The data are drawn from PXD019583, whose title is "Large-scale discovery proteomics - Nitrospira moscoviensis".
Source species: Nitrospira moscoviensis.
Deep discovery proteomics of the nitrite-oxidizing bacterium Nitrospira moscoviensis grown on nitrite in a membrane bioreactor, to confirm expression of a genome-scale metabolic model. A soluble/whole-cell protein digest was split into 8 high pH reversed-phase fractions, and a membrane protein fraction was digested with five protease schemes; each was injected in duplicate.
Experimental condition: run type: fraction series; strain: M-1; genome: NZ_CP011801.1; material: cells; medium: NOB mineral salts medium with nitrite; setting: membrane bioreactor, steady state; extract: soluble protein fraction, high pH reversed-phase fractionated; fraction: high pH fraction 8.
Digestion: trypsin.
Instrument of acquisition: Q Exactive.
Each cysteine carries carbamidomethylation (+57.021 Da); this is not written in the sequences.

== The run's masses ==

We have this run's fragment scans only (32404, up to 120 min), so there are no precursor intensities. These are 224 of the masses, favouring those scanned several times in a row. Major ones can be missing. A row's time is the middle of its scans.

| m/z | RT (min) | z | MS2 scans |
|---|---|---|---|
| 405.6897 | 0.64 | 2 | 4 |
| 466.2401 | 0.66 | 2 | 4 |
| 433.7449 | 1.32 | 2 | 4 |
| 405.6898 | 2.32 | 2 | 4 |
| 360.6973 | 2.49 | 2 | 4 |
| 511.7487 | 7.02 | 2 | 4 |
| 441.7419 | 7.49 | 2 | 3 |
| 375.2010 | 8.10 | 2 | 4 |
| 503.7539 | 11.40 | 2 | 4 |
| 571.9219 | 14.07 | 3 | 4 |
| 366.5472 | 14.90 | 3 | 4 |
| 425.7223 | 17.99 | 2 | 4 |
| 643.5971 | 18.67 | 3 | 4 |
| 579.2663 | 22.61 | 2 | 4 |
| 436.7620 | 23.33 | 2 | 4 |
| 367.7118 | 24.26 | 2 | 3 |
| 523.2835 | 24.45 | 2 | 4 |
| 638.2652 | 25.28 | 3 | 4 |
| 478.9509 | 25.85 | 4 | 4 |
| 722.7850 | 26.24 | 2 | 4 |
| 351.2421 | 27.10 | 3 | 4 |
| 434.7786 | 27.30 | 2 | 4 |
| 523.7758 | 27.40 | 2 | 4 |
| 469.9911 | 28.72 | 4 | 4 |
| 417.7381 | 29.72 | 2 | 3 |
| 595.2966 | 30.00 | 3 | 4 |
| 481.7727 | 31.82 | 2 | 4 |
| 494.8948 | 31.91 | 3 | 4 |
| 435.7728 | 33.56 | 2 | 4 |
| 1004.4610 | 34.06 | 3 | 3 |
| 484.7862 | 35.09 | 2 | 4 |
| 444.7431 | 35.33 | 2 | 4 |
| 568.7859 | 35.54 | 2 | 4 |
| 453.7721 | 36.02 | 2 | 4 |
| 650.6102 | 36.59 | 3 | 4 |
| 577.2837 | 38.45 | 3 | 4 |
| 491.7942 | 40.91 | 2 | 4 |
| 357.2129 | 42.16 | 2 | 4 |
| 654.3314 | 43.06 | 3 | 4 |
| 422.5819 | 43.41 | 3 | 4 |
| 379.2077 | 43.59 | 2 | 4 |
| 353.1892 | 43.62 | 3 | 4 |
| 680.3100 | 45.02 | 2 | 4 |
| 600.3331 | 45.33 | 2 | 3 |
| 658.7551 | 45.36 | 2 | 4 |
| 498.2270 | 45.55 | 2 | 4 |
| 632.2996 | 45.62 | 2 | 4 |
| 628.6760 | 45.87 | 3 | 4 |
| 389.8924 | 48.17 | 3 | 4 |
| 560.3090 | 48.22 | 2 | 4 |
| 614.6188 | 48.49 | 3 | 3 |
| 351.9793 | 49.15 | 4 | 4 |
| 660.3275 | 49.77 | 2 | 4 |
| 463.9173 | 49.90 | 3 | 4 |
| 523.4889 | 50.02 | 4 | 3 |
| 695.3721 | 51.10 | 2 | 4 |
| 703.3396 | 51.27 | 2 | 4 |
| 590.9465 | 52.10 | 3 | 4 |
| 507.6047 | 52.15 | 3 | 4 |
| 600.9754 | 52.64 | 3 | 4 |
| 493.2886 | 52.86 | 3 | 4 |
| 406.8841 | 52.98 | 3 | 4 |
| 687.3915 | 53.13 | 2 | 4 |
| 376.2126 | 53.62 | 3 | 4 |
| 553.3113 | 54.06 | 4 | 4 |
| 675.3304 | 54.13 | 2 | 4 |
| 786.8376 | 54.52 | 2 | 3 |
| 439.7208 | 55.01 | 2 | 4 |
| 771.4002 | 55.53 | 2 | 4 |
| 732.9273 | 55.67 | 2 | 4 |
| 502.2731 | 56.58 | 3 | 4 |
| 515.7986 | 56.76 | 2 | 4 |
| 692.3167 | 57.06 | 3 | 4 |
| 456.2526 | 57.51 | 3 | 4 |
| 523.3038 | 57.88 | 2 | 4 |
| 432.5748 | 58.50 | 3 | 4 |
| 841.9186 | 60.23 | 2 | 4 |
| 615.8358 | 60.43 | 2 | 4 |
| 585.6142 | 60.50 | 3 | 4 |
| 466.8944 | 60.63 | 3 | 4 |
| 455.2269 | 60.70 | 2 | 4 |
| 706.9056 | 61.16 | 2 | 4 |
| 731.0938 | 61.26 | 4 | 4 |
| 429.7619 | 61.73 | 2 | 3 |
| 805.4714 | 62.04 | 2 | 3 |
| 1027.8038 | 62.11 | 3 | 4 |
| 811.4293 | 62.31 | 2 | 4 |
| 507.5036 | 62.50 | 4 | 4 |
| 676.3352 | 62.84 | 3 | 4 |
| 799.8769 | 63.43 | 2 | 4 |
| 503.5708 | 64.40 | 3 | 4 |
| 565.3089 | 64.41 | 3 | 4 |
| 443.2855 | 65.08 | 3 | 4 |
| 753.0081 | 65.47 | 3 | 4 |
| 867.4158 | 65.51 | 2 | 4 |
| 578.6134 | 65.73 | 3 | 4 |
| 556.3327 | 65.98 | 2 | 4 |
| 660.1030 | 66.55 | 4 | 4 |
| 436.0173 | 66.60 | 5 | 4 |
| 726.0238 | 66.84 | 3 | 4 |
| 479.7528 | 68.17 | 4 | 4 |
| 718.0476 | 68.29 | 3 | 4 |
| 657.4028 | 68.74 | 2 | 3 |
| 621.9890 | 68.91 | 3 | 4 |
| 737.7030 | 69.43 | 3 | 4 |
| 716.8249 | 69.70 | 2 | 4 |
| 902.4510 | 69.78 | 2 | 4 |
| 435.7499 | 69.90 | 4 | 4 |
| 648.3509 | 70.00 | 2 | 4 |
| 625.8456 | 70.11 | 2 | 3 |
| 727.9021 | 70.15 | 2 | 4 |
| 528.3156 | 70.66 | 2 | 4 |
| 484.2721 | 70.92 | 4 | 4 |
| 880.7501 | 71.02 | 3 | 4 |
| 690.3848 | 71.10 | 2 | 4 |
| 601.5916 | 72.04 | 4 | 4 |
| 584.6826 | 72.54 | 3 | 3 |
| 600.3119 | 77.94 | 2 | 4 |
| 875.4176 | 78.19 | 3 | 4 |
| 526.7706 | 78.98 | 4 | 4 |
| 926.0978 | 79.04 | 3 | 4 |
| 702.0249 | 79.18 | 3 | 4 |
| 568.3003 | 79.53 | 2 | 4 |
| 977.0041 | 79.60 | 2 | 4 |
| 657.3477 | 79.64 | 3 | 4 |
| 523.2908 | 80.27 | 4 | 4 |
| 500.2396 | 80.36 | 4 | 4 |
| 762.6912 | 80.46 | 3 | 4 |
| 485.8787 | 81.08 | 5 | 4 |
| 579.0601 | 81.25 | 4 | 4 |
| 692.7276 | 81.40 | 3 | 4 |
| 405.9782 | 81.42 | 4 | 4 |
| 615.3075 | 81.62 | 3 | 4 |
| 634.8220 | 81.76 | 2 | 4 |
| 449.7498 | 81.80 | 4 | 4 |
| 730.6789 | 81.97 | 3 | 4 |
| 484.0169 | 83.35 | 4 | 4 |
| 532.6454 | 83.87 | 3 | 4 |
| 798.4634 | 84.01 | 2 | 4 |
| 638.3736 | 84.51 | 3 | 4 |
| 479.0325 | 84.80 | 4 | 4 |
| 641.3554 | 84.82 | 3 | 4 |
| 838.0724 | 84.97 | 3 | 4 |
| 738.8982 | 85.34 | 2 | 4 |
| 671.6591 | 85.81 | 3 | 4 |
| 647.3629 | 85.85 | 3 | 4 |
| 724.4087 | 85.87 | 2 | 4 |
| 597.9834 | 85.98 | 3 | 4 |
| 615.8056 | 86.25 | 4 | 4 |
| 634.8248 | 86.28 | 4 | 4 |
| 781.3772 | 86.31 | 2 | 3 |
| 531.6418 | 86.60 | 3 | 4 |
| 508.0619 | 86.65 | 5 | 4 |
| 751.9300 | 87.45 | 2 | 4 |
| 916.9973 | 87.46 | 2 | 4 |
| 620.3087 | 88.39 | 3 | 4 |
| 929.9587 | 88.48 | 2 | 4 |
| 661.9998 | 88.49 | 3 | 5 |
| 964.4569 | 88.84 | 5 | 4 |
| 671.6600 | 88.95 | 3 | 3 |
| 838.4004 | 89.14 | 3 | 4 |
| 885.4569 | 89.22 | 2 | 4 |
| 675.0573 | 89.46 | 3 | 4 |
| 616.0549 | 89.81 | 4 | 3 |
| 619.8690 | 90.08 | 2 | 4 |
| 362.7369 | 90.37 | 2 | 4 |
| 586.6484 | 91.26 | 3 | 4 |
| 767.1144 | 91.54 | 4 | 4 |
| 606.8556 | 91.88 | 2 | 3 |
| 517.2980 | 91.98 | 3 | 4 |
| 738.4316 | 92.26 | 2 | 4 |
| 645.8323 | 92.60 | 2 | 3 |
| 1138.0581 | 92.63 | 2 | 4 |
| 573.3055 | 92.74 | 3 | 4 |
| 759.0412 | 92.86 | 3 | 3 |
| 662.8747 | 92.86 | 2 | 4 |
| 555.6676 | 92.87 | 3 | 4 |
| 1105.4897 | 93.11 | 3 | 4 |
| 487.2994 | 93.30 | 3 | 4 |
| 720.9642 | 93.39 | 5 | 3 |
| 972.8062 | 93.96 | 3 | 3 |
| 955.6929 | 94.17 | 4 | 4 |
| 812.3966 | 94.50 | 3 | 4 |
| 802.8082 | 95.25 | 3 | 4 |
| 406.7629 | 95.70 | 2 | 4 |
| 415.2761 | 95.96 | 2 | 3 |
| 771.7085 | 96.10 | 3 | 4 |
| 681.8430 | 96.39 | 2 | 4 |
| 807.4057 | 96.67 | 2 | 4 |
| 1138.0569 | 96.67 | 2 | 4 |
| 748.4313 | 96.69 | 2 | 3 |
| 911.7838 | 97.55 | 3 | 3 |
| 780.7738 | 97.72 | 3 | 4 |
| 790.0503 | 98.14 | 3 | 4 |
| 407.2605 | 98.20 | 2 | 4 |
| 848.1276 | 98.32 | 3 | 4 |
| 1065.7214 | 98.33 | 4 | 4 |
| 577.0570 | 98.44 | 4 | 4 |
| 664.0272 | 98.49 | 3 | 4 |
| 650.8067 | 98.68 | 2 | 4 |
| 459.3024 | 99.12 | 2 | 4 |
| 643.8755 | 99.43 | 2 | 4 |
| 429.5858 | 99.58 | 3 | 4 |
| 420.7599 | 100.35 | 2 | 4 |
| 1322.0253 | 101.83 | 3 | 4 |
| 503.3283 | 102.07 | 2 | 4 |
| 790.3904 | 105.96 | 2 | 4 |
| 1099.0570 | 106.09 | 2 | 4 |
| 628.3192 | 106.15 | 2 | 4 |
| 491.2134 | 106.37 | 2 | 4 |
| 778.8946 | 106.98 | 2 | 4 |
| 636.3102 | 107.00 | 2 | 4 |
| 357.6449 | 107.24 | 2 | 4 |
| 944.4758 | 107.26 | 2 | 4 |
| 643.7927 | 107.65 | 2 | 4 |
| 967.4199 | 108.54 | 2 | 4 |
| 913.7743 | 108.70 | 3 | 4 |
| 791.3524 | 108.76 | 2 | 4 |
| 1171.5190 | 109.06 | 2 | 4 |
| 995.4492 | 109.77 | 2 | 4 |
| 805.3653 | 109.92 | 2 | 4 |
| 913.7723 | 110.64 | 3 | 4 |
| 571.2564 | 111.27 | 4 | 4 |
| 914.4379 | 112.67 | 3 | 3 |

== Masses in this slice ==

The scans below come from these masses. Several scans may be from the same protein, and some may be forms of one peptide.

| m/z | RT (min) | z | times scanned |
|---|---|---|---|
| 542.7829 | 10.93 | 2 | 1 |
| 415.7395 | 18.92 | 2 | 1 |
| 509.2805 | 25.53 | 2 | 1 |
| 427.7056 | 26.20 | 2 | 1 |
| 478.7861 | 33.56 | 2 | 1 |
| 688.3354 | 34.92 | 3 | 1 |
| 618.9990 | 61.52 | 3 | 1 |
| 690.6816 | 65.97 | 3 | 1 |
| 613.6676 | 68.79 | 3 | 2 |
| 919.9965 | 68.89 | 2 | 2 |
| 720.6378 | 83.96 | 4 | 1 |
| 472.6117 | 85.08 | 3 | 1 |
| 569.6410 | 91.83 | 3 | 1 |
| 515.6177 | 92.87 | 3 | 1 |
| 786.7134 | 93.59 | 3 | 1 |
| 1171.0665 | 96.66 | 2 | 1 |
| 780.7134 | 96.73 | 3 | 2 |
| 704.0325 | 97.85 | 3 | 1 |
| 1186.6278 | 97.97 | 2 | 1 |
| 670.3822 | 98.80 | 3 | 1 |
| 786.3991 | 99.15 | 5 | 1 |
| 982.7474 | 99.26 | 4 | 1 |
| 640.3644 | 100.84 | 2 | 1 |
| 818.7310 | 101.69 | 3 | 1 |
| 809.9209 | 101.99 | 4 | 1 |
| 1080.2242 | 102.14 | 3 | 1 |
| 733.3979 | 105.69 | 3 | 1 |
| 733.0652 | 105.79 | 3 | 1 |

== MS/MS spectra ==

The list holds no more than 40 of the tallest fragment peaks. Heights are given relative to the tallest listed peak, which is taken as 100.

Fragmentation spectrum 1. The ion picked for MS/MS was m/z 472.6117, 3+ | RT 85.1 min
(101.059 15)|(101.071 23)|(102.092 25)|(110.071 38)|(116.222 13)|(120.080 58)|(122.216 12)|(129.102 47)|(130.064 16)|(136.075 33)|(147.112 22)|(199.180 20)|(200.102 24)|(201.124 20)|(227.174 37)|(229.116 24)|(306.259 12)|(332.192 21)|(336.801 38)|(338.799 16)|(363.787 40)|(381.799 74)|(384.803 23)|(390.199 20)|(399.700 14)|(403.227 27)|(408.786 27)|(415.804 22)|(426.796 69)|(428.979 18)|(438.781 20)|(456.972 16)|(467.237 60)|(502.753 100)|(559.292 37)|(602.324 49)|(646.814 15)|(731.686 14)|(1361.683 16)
Best hit: LLVEFLVAQAGQK 90%
Peak annotations:
  101.071 Q immonium
  120.080 F immonium
  129.102 y(1)-H2O
  147.112 y(1)
  199.180 a(2)
  227.174 b(2)
  332.192 y(3)
  390.199 int(EFL)
  403.227 y(4)
  602.324 y(6)

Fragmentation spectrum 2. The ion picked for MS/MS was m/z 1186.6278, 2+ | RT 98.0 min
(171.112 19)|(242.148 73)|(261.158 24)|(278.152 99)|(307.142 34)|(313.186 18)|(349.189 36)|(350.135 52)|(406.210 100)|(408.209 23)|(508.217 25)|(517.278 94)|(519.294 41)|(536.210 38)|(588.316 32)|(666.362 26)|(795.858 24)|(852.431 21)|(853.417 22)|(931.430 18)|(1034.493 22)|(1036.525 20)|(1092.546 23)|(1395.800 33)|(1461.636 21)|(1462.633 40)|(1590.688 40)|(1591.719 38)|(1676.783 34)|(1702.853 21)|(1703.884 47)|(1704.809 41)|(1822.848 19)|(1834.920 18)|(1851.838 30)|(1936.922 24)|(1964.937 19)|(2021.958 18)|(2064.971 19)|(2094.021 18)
Best hit: AGLVASPGCYPTAAILQLAPLCK picked at isotope +1 60%
Peak annotations:
  242.148 b(3)
  307.142 y(2)
  517.278 y(4)
  588.316 y(5)
  1395.800 y(13)

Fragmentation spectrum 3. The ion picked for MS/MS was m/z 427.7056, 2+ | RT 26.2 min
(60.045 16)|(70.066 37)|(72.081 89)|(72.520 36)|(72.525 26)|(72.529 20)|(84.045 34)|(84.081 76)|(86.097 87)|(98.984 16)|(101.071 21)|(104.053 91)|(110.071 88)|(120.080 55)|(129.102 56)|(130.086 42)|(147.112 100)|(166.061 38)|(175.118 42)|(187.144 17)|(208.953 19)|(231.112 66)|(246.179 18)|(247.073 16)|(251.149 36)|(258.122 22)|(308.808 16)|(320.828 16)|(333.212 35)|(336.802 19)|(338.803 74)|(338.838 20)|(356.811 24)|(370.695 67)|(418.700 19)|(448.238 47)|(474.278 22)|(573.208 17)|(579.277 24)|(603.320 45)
Best hit: QFMDSVK 99%
Peak annotations:
  60.045 S immonium
  72.081 V immonium
  84.045 Q-NH3 immonium
  84.081 K-NH3 immonium
  101.071 a(1)
  104.053 M immonium
  120.080 F immonium
  129.102 y(1)-H2O
  130.086 y(1)-NH3
  147.112 y(1)
  246.179 y(2)
  258.122 b(2)-H2O
  333.212 y(3)
  418.700 p-H2O++
  448.238 y(4)
  579.277 y(5)

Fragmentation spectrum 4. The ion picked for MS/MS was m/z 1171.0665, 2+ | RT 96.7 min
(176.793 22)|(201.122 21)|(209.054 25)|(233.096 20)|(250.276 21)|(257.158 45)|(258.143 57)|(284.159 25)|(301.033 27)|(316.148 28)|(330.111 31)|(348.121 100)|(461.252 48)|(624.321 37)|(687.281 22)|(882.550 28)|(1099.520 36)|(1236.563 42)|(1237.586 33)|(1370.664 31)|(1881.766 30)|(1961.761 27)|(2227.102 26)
Best hit: MTDLSTLTQLHEFAQYWQK picked at isotope +1 90%
Peak annotations:
  201.122 int(LS)
  233.096 b(2)
  258.143 y(2)-NH3
  316.148 int(DLS)
  330.111 b(3)-H2O
  348.121 b(3)
  461.252 y(3)
  624.321 y(4)
  1099.520 y(8)
  1236.563 y(9)
  1370.664 b(12)

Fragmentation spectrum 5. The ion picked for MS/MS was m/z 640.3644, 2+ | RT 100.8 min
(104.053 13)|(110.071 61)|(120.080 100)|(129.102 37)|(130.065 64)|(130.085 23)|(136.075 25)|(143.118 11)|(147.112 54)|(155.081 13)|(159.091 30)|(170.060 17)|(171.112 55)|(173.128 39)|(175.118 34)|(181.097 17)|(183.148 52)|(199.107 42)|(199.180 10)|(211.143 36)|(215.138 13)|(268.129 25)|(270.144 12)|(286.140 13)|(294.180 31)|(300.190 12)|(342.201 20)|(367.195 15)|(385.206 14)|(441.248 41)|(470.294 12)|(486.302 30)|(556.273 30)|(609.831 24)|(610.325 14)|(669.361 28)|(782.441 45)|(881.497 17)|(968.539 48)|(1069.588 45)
Best hit: LPTSVLLDFFK 99%
Peak annotations:
  120.080 F immonium
  129.102 y(1)-H2O
  130.085 y(1)-NH3
  147.112 y(1)
  171.112 int(PT-CO)
  181.097 int(PT-H2O)
  183.148 a(2)
  199.107 int(PT)
  211.143 b(2)
  268.129 int(PTS-H2O)
  286.140 int(PTS)
  294.180 y(2)
  300.190 int(SVL)
  342.201 int(LLD)
  385.206 int(PTSV)
  441.248 y(3)
  556.273 y(4)
  669.361 y(5)
  782.441 y(6)
  968.539 y(8)
  1069.588 y(9)

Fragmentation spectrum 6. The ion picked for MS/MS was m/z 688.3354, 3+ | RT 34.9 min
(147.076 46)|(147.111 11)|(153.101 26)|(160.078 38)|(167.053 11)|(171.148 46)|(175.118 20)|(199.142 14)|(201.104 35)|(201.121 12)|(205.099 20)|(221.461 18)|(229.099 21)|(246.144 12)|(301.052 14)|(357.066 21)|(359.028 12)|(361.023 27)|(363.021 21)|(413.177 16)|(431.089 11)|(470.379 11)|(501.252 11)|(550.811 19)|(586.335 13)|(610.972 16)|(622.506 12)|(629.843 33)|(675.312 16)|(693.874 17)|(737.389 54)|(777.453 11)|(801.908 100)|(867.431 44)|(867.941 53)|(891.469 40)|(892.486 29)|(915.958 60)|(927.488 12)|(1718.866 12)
Best hit: MTPMESQSAGVTGRPVTGTR 90%
Peak annotations:
  175.118 y(1)
  205.099 a(2)
  550.811 y(11)++
  586.335 y(12)++
  610.972 y(18)+++
  629.843 y(13)++
  693.874 y(14)++
  737.389 y(15)++
  801.908 y(16)++
  867.431 y(17)++
  915.958 y(18)++

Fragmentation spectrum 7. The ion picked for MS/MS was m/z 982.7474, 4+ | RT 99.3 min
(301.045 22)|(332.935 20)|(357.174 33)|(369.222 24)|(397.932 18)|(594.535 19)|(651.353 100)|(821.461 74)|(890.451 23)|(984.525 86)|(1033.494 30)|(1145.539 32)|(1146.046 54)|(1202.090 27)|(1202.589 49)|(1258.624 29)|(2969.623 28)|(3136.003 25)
Best hit: LKDVAAYEQWYQTPHAYPQLLQEAVYGLPELHR picked at isotope +1 60%
Peak annotations:
  357.174 int(DVAA)
  651.353 y(5)
  821.461 y(7)
  890.451 b(8)
  984.525 y(8)
  1145.539 b(19)++
  1146.046 b(19)++ 13C
  1202.090 b(20)++
  1202.589 b(20)++ 13C
  1258.624 b(21)++

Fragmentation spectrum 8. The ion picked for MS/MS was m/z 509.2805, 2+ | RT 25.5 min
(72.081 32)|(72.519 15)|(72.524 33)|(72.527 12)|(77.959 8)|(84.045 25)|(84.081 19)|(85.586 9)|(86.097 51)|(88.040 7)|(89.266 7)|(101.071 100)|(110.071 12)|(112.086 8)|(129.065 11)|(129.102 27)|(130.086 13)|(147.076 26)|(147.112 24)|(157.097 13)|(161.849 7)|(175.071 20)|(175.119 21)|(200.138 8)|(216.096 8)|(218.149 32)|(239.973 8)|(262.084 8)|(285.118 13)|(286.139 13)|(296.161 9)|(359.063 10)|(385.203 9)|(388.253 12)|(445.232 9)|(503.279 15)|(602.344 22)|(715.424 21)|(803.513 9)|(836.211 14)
Best hit: SSQIVDAVAK 99%
Peak annotations:
  72.081 V immonium
  84.045 Q-NH3 immonium
  84.081 K-NH3 immonium
  86.097 L/I immonium
  88.040 D immonium
  101.071 Q immonium
  129.102 y(1)-H2O
  130.086 y(1)-NH3
  147.076 a(2)
  147.112 y(1)
  175.071 b(2)
  200.138 y(2)-H2O
  218.149 y(2)
  285.118 b(3)-H2O
  286.139 int(VDA)
  385.203 int(VDAV)
  388.253 y(4)
  503.279 y(5)
  602.344 y(6)
  715.424 y(7)

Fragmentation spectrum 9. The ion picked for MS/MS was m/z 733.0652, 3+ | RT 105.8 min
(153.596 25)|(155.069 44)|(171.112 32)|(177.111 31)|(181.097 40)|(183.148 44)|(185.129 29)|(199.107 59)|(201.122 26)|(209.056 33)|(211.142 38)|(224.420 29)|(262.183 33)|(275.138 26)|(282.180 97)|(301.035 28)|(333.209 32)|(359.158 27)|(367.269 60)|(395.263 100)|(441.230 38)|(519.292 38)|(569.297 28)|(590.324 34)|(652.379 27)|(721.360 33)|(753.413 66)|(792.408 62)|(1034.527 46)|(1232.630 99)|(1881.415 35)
Best hit: AATDLPLALVPTLEAMAWSVK 99%
Peak annotations:
  282.180 int(PLA)
  333.209 y(3)
  359.158 b(4)
  395.263 int(LPLA)
  519.292 y(4)
  569.297 b(6)
  590.324 y(5)
  721.360 y(6)
  753.413 b(8)
  792.408 y(7)
  1034.527 y(9)
  1232.630 y(11)

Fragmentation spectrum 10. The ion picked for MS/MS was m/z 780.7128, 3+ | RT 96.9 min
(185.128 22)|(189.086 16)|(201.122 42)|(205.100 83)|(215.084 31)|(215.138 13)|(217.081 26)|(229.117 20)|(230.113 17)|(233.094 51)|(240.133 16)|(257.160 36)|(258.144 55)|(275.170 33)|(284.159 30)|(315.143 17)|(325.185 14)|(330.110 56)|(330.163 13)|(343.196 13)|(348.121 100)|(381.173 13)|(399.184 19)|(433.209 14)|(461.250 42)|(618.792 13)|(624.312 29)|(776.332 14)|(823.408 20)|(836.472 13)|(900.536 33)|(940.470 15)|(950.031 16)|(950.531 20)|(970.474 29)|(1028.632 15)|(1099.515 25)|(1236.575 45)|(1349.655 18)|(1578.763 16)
Best hit: MTDLSTLTQLHEFAQYWQK 99%
Peak annotations:
  189.086 int(ST)
  201.122 int(LS)
  205.100 a(2)
  215.084 b(2)-H2O
  215.138 int(TL)
  217.081 int(TD)
  229.117 int(DL)
  230.113 int(TQ)
  233.094 b(2)
  257.160 y(2)-H2O
  258.144 y(2)-NH3
  275.170 y(2)
  315.143 int(WQ)
  325.185 int(LTQ-H2O)
  330.110 b(3)-H2O
  330.163 int(TDL)
  343.196 int(LTQ)
  348.121 b(3)
  461.250 y(3)
  618.792 y(9)++
  624.312 y(4)
  823.408 y(6)
  940.470 y(15)++
  970.474 y(7)
  1099.515 y(8)
  1236.575 y(9)
  1349.655 y(10)
  1578.763 y(12)

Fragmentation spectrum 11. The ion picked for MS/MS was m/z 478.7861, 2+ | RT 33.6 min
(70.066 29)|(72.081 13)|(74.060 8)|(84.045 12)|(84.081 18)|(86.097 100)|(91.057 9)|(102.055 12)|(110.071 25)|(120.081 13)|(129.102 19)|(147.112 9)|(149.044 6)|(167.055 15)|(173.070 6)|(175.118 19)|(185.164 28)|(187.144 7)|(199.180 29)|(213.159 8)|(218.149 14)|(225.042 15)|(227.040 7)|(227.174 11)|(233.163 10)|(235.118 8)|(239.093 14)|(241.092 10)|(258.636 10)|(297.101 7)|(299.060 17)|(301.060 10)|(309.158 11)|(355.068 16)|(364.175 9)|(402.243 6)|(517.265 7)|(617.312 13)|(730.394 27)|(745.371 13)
Best hit: LILTHGFR 99%
Peak annotations:
  74.060 T immonium
  86.097 L/I immonium
  110.071 H immonium
  120.081 F immonium
  175.118 y(1)
  199.180 a(2)
  227.174 b(2)
  258.636 y(4)++
  309.158 y(5)++
  617.312 y(5)
  730.394 y(6)

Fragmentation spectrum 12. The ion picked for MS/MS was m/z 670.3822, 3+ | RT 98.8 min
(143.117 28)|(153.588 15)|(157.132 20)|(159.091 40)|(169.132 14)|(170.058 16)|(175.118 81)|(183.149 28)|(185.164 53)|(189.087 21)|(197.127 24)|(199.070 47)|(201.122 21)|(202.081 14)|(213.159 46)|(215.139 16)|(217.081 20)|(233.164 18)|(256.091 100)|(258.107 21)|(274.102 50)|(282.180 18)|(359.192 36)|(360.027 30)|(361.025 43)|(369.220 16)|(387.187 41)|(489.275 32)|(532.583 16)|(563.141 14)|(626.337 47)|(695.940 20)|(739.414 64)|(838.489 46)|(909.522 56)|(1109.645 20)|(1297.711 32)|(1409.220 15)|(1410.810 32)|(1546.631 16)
Best hit: DTGIIVLSTSLAVLHINSR 99%
Peak annotations:
  175.118 y(1)
  185.164 int(IV-CO)
  189.087 a(2)
  199.070 b(2)-H2O
  201.122 int(LS)
  202.081 int(NS)
  213.159 int(IV)
  217.081 b(2)
  256.091 b(3)-H2O
  274.102 b(3)
  359.192 a(4)
  387.187 b(4)
  489.275 y(4)
  626.337 y(5)
  739.414 y(6)
  838.489 y(7)
  909.522 y(8)
  1109.645 y(10)
  1297.711 y(12)
  1410.810 y(13)

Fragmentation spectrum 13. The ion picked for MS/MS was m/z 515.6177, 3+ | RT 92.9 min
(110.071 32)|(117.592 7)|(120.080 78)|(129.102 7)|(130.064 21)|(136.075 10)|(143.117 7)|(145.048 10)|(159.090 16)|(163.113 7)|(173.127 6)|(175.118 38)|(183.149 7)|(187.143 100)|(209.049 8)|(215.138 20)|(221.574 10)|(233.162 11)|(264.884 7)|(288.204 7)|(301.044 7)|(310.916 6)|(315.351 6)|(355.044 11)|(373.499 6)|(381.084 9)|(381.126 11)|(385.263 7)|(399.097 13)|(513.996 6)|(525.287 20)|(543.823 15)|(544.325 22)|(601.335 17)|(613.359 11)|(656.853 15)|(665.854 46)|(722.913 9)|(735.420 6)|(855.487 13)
Best hit: no confident match

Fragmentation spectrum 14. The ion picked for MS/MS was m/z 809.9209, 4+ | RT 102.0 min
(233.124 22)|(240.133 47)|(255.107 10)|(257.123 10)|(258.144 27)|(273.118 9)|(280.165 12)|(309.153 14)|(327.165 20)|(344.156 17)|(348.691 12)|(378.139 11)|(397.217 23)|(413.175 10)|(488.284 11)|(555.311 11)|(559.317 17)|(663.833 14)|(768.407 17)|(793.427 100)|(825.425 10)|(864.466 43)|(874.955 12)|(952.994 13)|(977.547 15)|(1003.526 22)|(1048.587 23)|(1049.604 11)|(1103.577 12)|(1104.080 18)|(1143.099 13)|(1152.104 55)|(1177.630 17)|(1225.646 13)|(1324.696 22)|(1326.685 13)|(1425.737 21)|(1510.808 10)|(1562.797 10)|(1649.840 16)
Best hit: SAGQSVASVFPSLTGVVSHTFEALAPHALAER 99%
Peak annotations:
  240.133 int(SVA-H2O)
  255.107 int(GQS-H2O)
  257.123 int(AGQ)
  258.144 int(SVA)
  273.118 int(GQS)
  280.165 y(5)++
  344.156 b(4)
  348.691 y(6)++
  397.217 y(7)++
  413.175 b(5)-H2O
  488.284 y(4)
  555.311 int(PSLTGV)
  559.317 y(5)
  768.407 y(22)+++
  793.427 y(7)
  825.425 y(15)++
  864.466 y(8)
  874.955 y(16)++
  952.994 y(18)++
  977.547 y(9)
  1003.526 y(19)++
  1048.587 y(10)
  1103.577 y(21)++
  1104.080 y(21)++ 13C
  1143.099 y(22)-H2O++
  1152.104 y(22)++
  1177.630 y(11)
  1225.646 y(23)++
  1324.696 y(12)
  1425.737 y(13)
  1562.797 y(14)
  1649.840 y(15)

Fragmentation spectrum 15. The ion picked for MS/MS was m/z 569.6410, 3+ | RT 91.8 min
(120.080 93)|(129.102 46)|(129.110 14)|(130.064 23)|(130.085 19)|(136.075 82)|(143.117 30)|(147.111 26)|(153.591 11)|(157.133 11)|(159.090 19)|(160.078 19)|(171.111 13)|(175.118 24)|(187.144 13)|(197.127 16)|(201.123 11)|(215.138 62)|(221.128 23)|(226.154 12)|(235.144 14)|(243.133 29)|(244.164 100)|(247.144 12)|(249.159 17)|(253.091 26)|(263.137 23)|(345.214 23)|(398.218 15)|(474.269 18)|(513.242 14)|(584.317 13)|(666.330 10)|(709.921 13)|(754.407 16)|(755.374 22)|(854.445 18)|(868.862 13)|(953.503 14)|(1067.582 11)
Best hit: LELFHDVVYVFTPK 99%
Peak annotations:
  120.080 F immonium
  129.102 y(1)-H2O
  130.085 y(1)-NH3
  136.075 Y immonium
  147.111 y(1)
  215.138 a(2)
  226.154 y(2)-H2O
  235.144 int(VY-CO)
  243.133 b(2)
  244.164 y(2)
  247.144 int(VF)
  253.091 int(HD)
  263.137 int(VY)
  345.214 y(3)
  398.218 int(LFH)
  474.269 y(4)-H2O
  513.242 int(LFHD)
  754.407 y(6)
  755.374 b(6)
  854.445 b(7)
  953.503 b(8)
  1067.582 y(9)

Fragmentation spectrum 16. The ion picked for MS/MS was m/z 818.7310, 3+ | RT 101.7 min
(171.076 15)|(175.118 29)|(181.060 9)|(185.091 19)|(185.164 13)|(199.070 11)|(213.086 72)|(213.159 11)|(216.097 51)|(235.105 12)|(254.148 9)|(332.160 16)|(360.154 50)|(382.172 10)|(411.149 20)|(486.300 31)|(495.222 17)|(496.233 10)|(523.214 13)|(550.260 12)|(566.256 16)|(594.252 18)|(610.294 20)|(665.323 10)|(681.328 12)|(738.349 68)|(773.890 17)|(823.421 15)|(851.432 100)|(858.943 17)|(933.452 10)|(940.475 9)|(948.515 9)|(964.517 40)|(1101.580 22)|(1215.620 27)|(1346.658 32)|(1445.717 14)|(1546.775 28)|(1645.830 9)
Best hit: TNPDFYAVTVMNHILGAGGFSSR 99%
Peak annotations:
  175.118 y(1)
  185.091 int(PD-CO)
  199.070 b(2)-NH3
  213.086 int(PD)
  216.097 b(2)
  235.105 int(YA)
  332.160 int(TVM)
  360.154 int(PDF)
  382.172 int(FYA)
  411.149 b(4)-NH3
  496.233 int(MNHI)
  523.214 int(PDFY)
  594.252 int(PDFYA)
  610.294 y(6)
  665.323 y(13)-NH3++
  681.328 y(7)
  738.349 y(8)
  773.890 y(15)++
  823.421 y(16)++
  851.432 y(9)
  858.943 y(17)++
  940.475 y(18)++
  964.517 y(10)
  1101.580 y(11)
  1215.620 y(12)
  1346.658 y(13)
  1445.717 y(14)
  1546.775 y(15)
  1645.830 y(16)

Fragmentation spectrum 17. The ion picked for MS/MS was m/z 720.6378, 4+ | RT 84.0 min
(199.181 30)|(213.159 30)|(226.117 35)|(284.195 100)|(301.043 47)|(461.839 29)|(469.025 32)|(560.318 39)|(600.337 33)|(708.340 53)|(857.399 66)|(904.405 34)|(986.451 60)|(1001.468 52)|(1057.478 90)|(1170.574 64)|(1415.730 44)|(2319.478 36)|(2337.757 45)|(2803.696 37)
Best hit: IAVIAVDKTGVLANVSSAIAECHANISR 90%
Peak annotations:
  213.159 int(VI)
  284.195 b(3)
  560.318 y(5)
  708.340 y(13)++
  857.399 y(7)
  986.451 y(8)
  1057.478 y(9)
  1170.574 y(10)

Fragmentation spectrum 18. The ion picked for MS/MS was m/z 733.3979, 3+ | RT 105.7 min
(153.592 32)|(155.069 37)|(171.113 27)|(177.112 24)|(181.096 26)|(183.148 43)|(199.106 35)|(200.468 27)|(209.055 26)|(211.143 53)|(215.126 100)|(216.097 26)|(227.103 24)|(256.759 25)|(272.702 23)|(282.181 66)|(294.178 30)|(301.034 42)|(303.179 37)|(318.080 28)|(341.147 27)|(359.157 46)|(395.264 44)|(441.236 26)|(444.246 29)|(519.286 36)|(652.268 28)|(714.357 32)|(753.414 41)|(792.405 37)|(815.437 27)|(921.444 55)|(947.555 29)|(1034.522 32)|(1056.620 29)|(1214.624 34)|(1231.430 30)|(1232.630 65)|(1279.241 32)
Best hit: AATDLPLALVPTLEAMAWSVK picked at isotope +1 90%
Peak annotations:
  282.181 int(PLA)
  341.147 b(4)-H2O
  359.157 b(4)
  395.264 int(LPLA)
  441.236 int(PTLE)
  519.286 y(4)
  753.414 b(8)
  792.405 y(7)
  921.444 y(8)
  947.555 b(10)-H2O
  1034.522 y(9)
  1214.624 y(11)-H2O
  1232.630 y(11)

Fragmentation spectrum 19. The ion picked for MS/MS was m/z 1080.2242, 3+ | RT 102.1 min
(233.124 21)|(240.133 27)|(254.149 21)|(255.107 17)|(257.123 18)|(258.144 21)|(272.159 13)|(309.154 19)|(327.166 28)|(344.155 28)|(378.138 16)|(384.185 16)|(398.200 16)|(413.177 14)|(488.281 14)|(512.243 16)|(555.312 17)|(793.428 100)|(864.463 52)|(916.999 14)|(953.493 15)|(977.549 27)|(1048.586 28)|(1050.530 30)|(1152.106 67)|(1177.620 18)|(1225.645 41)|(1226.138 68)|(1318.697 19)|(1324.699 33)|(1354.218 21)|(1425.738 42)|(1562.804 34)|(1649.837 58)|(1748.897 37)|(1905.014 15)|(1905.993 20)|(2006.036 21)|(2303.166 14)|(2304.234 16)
Best hit: SAGQSVASVFPSLTGVVSHTFEALAPHALAER picked at isotope +2 99%
Peak annotations:
  240.133 int(SVA-H2O)
  254.149 int(LTG-H2O)
  257.123 int(AGQ)
  258.144 int(SVA)
  272.159 int(LTG)
  344.155 b(4)
  413.177 b(5)-H2O
  488.281 y(4)
  512.243 b(6)-H2O
  555.312 int(PSLTGV)
  793.428 y(7)
  864.463 y(8)
  977.549 y(9)
  1048.586 y(10)
  1152.106 y(22)++
  1177.620 y(11)
  1225.645 y(23)++
  1226.138 y(23)++ 13C
  1318.697 y(25)++
  1324.699 y(12)
  1354.218 y(26)++
  1425.738 y(13)
  1562.804 y(14)
  1649.837 y(15)
  1748.897 y(16)
  1905.014 y(18)
  2006.036 y(19)

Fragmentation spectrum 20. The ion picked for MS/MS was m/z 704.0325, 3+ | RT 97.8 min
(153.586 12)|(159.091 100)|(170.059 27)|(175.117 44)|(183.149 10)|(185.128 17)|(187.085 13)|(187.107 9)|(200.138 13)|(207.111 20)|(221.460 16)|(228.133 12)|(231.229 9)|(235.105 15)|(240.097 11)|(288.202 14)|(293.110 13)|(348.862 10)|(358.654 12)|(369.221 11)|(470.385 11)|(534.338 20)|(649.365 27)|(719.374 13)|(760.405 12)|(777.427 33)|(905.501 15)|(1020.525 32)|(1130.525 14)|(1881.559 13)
Best hit: unidentified

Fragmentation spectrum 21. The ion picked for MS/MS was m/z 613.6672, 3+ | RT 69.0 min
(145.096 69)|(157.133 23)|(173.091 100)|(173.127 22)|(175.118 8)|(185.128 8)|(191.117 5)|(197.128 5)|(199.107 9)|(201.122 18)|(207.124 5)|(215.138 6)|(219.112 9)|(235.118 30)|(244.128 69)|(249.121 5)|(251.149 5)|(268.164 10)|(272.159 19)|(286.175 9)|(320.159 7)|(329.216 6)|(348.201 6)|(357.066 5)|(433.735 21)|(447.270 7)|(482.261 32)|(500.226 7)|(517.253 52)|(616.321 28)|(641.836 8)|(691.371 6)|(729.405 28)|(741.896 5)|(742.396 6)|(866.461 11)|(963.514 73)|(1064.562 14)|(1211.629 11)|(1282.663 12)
Best hit: TAAITVAFTPHLVPMNR 99%
Peak annotations:
  145.096 a(2)
  157.133 int(AI-CO)
  173.091 b(2)
  173.127 int(TV-CO)
  175.118 y(1)
  185.128 int(AI)
  191.117 int(AF-CO)
  197.128 int(VP)
  199.107 int(TP)
  201.122 int(TV)
  207.124 int(PH-CO)
  215.138 int(IT)
  219.112 int(AF)
  235.118 int(PH)
  244.128 b(3)
  249.121 int(FT)
  251.149 int(HL)
  268.164 int(AIT-H2O)
  272.159 int(TVA)
  286.175 int(AIT)
  320.159 int(AFT)
  348.201 int(PHL)
  433.735 y(7)++
  447.270 int(PHLV)
  482.261 y(8)++
  500.226 y(4)-NH3
  517.253 y(4)
  616.321 y(5)
  641.836 y(11)++
  691.371 y(12)++
  729.405 y(6)
  741.896 y(13)++
  742.396 y(13)++ 13C
  866.461 y(7)
  963.514 y(8)
  1064.562 y(9)
  1211.629 y(10)
  1282.663 y(11)

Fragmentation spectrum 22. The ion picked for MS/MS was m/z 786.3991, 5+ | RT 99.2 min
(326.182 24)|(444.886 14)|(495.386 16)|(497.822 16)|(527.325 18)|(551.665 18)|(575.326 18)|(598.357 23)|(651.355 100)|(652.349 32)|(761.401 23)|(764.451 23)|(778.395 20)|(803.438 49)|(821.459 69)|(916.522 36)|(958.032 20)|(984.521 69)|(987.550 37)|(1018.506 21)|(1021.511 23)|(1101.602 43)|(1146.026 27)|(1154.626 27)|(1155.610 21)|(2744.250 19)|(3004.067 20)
Best hit: LKDVAAYEQWYQTPHAYPQLLQEAVYGLPELHR picked at isotope +1 70%; alternatively LKDVAAYEQWYQ[+0.9840]TPHAYPQLLQEAVYGLPELHR 5%; alternatively LKDVAAYEQWYQTPHAYPQ[+0.9840]LLQEAVYGLPELHR 5%
Deamidation and a 13C precursor both add about 1 Da.
Peak annotations (top candidate):
  326.182 y(5)++
  527.325 b(5)
  598.357 b(6)
  651.355 y(5)
  764.451 y(6)
  803.438 y(7)-H2O
  821.459 y(7)
  984.521 y(8)
  1018.506 b(9)
  1154.626 y(10)

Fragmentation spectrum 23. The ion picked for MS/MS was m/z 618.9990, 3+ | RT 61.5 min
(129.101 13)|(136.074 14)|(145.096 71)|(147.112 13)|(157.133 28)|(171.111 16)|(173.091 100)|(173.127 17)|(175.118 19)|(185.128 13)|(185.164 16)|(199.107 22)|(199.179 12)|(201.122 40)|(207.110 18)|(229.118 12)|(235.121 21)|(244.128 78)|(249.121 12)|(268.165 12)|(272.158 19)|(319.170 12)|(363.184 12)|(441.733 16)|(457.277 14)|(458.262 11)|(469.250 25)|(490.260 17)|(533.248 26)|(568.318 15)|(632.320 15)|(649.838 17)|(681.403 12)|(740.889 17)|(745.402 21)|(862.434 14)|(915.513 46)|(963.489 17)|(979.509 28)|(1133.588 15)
Relative to scan 21, this peptide measures about 16.00 Da heavier. Recurring here: scan 21's b(2), b(3) and y(1). Moved by the same mass, divided by the ion's charge: that scan's y(4) to 533.248, y(5) to 632.320, y(6) to 745.402, y(7)++ to 441.733, y(8) to 979.509.
Best hit: TAAITVAFTPHLVPM[+15.9949]NR 99%
Peak annotations:
  145.096 a(2)
  157.133 int(AI-CO)
  171.111 int(VA)
  173.091 b(2)
  173.127 int(TV-CO)
  175.118 y(1)
  185.128 int(AI)
  199.107 int(TP)
  201.122 int(TV)
  244.128 b(3)
  249.121 int(FT)
  272.158 int(TVA)
  441.733 y(7)++
  458.262 b(5)
  469.250 y(4)-CH4SO
  490.260 y(8)++
  533.248 y(4)
  568.318 y(5)-CH4SO
  632.320 y(5)
  649.838 y(11)++
  681.403 y(6)-CH4SO
  740.889 y(13)-H2O++
  745.402 y(6)
  915.513 y(8)-CH4SO
  979.509 y(8)

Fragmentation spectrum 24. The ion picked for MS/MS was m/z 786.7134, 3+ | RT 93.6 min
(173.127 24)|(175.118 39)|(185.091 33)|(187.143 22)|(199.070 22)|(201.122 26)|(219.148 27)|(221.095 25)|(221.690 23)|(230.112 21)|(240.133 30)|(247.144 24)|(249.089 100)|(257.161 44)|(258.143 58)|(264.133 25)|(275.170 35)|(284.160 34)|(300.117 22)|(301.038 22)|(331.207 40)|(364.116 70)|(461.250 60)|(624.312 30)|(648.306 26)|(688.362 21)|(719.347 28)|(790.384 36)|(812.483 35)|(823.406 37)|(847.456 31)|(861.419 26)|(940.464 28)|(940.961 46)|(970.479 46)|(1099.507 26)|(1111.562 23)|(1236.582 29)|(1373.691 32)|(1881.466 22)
Best hit: M[+15.9949]TDLSTLTQLHEFAQYWQK picked at isotope +2 90%; alternatively M[+15.9949]TDLSTLTQ[+0.9840]LHEFAQYWQK picked at isotope +1 5%
Deamidation and a 13C precursor both add about 1 Da.
Peak annotations (top candidate):
  173.127 int(LS-CO)
  185.091 b(2)-CH4SO
  201.122 int(LS)
  221.095 a(2)
  230.112 int(TQ)
  249.089 b(2)
  257.161 y(2)-H2O
  258.143 y(2)-NH3
  275.170 y(2)
  300.117 b(3)-CH4SO
  364.116 b(3)
  461.250 y(3)
  624.312 y(4)
  823.406 y(6)
  940.464 y(15)++
  940.961 y(15)++ 13C
  970.479 y(7)
  1099.507 y(8)
  1236.582 y(9)

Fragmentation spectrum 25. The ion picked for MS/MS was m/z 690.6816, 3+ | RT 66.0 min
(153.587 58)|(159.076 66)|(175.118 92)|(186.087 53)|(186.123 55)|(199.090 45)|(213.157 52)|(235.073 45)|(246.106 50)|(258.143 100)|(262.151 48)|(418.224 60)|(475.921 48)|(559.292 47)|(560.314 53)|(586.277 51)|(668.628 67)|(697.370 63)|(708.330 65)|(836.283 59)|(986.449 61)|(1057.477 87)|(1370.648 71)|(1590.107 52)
Compared with scan 17, the neutral mass is about 809.50 Da lighter. Shared peaks include that scan's y(5), y(8), y(9) and y(13)++.
Best hit: TGVLANVSSAIAECHANISR 90%
Peak annotations:
  159.076 b(2)
  175.118 y(1)
  186.087 int(AN)
  213.157 int(VL)
  246.106 int(SSA)
  258.143 b(3)
  262.151 y(2)
  560.314 y(5)
  697.370 y(6)
  708.330 y(13)++
  986.449 y(8)
  1057.477 y(9)

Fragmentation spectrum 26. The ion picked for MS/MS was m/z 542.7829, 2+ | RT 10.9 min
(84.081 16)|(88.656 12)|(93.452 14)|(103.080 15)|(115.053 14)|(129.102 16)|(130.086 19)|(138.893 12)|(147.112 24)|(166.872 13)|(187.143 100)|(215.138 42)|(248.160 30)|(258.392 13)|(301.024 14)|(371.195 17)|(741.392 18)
Best hit: TLEHLNETK 99%
Peak annotations:
  84.081 K-NH3 immonium
  129.102 y(1)-H2O
  130.086 y(1)-NH3
  147.112 y(1)
  187.143 a(2)
  215.138 b(2)
  248.160 y(2)
  371.195 y(6)++
  741.392 y(6)

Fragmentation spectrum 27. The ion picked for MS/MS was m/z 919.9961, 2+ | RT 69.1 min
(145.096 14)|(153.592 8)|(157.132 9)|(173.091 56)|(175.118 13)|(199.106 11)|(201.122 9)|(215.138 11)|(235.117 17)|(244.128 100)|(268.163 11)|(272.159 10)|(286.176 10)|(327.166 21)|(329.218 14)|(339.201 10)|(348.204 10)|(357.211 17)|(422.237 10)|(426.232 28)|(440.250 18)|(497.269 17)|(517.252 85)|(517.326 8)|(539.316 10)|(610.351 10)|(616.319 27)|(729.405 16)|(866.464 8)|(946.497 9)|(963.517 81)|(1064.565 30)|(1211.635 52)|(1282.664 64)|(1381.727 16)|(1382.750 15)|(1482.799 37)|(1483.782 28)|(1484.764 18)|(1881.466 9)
Same neutral mass as scan 21, at another charge and at about the same time. The peaks in common include scan 21's y(4), y(5), y(6), y(7), y(8), y(9), y(10) and y(11).
Best hit: TAAITVAFTPHLVPMNR 99%
Peak annotations:
  145.096 a(2)
  173.091 b(2)
  175.118 y(1)
  199.106 int(TP)
  201.122 int(TV)
  215.138 int(IT)
  235.117 int(PH)
  244.128 b(3)
  268.163 int(AIT-H2O)
  272.159 int(TVA)
  286.176 int(AIT)
  329.218 a(4)
  339.201 b(4)-H2O
  348.204 int(PHL)
  357.211 b(4)
  440.250 b(5)-H2O
  517.252 y(4)
  539.316 b(6)-H2O
  610.351 b(7)-H2O
  616.319 y(5)
  729.405 y(6)
  866.464 y(7)
  946.497 y(8)-NH3
  963.517 y(8)
  1064.565 y(9)
  1211.635 y(10)
  1282.664 y(11)
  1381.727 y(12)
  1482.799 y(13)

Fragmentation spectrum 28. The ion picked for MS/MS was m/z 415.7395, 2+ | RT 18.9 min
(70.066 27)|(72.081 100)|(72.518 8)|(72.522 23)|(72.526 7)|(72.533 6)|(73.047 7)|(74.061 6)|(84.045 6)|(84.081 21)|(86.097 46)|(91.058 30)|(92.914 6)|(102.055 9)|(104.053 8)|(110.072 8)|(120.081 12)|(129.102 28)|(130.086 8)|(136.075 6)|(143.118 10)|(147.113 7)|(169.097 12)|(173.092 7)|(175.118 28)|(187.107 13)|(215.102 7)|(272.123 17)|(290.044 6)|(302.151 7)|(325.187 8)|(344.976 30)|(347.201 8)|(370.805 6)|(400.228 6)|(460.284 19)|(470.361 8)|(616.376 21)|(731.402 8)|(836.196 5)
Best hit: VDGVITAR 99%
Peak annotations:
  72.081 V immonium
  74.061 T immonium
  86.097 L/I immonium
  173.092 int(TA)
  175.118 y(1)
  187.107 a(2)
  215.102 b(2)
  272.123 b(3)
  347.201 y(3)
  460.284 y(4)
  616.376 y(6)
  731.402 y(7)

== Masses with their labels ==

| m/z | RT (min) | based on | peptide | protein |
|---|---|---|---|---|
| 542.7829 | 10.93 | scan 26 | TLEHLNETK | relA |
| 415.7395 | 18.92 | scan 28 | VDGVITAR | relA |
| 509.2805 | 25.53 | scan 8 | SSQIVDAVAK | ABC transporter, periplasmic binding component, putative Fe3+ transport system (A0A0K2G903) |
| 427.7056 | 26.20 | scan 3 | QFMDSVK | relA |
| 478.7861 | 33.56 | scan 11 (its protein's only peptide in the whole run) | LILTHGFR | Toxin-antitoxin system, toxin component, RelE family (A0A0K2GA31) (rests on one peptide) |
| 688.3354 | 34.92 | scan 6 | MTPMESQSAGVTGRPVTGTR | Uncharacterized protein (A0A0K2GHC0) |
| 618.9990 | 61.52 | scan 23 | TAAITVAFTPHLVPM[+15.9949]NR | argC |
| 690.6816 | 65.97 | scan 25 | TGVLANVSSAIAECHANISR | relA |
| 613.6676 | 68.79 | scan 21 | TAAITVAFTPHLVPMNR | argC |
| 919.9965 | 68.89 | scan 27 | TAAITVAFTPHLVPMNR | argC |
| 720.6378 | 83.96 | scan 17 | IAVIAVDKTGVLANVSSAIAECHANISR | relA |
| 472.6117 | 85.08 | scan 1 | LLVEFLVAQAGQK | ABC transporter, periplasmic binding component, putative Fe3+ transport system (A0A0K2G903) |
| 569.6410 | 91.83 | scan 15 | LELFHDVVYVFTPK | relA |
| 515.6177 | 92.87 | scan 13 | unassigned | - |
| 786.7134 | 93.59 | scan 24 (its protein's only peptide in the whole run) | M[+15.9949]TDLSTLTQLHEFAQYWQK picked at isotope +2 | def (rests on one peptide) |
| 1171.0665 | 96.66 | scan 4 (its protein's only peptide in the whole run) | MTDLSTLTQLHEFAQYWQK picked at isotope +1 | def (rests on one peptide) |
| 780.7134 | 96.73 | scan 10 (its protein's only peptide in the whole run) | MTDLSTLTQLHEFAQYWQK | def (rests on one peptide) |
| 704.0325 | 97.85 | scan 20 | unassigned | - |
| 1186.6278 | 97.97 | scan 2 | AGLVASPGCYPTAAILQLAPLCK picked at isotope +1 (uncertain) | argC, if the peptide is right |
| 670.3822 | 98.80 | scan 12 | DTGIIVLSTSLAVLHINSR | Uncharacterized protein (A0A0K2GHC0) |
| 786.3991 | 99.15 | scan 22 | LKDVAAYEQWYQTPHAYPQLLQEAVYGLPELHR picked at isotope +1 (uncertain) | argC |
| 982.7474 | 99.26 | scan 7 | LKDVAAYEQWYQTPHAYPQLLQEAVYGLPELHR picked at isotope +1 (uncertain) | argC, if the peptide is right |
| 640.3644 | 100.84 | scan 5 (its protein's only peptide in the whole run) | LPTSVLLDFFK | Putative General secretion pathway protein D (A0A0K2GFN2) (rests on one peptide) |
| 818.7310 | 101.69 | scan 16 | TNPDFYAVTVMNHILGAGGFSSR | Putative Zn-dependent peptidase, M16 family (A0A0K2GIW3) |
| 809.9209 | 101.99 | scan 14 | SAGQSVASVFPSLTGVVSHTFEALAPHALAER | argC |
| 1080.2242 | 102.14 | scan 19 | SAGQSVASVFPSLTGVVSHTFEALAPHALAER picked at isotope +2 | argC |
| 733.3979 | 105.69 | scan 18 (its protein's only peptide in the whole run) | AATDLPLALVPTLEAMAWSVK picked at isotope +1 | Putative Peptidase M22 (A0A0K2GAI9) (rests on one peptide) |
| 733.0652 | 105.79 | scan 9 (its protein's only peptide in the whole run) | AATDLPLALVPTLEAMAWSVK | Putative Peptidase M22 (A0A0K2GAI9) (rests on one peptide) |

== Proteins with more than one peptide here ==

- Scans 1 and 8: 2 peptides of ABC transporter, periplasmic binding component, putative Fe3+ transport system (NITMOv2_0915, A0A0K2G903). These scans cover residues 214-223 and 283-295 of its 349 residues.
- Scans 3, 15, 17, 25, 26 and 28: 6 peptides of GTP pyrophosphokinase (relA, A0A0K2GGB9). These scans cover residues 151-159, 378-398, 648-675 and 710-717 of its 726 residues.
- Scans 6 and 12: 2 peptides of Uncharacterized protein (NITMOv2_3974, A0A0K2GHC0). These scans cover residues 1-39 of its 151 residues.
- Scans 14, 19, 21, 22, 23 and 27: 3 peptides of N-acetyl-gamma-glutamyl-phosphate reductase (argC, A0A0K2GB54). These scans cover residues 39-70, 106-138 and 228-244 of its 349 residues. Scans 2 and 7 may belong here too.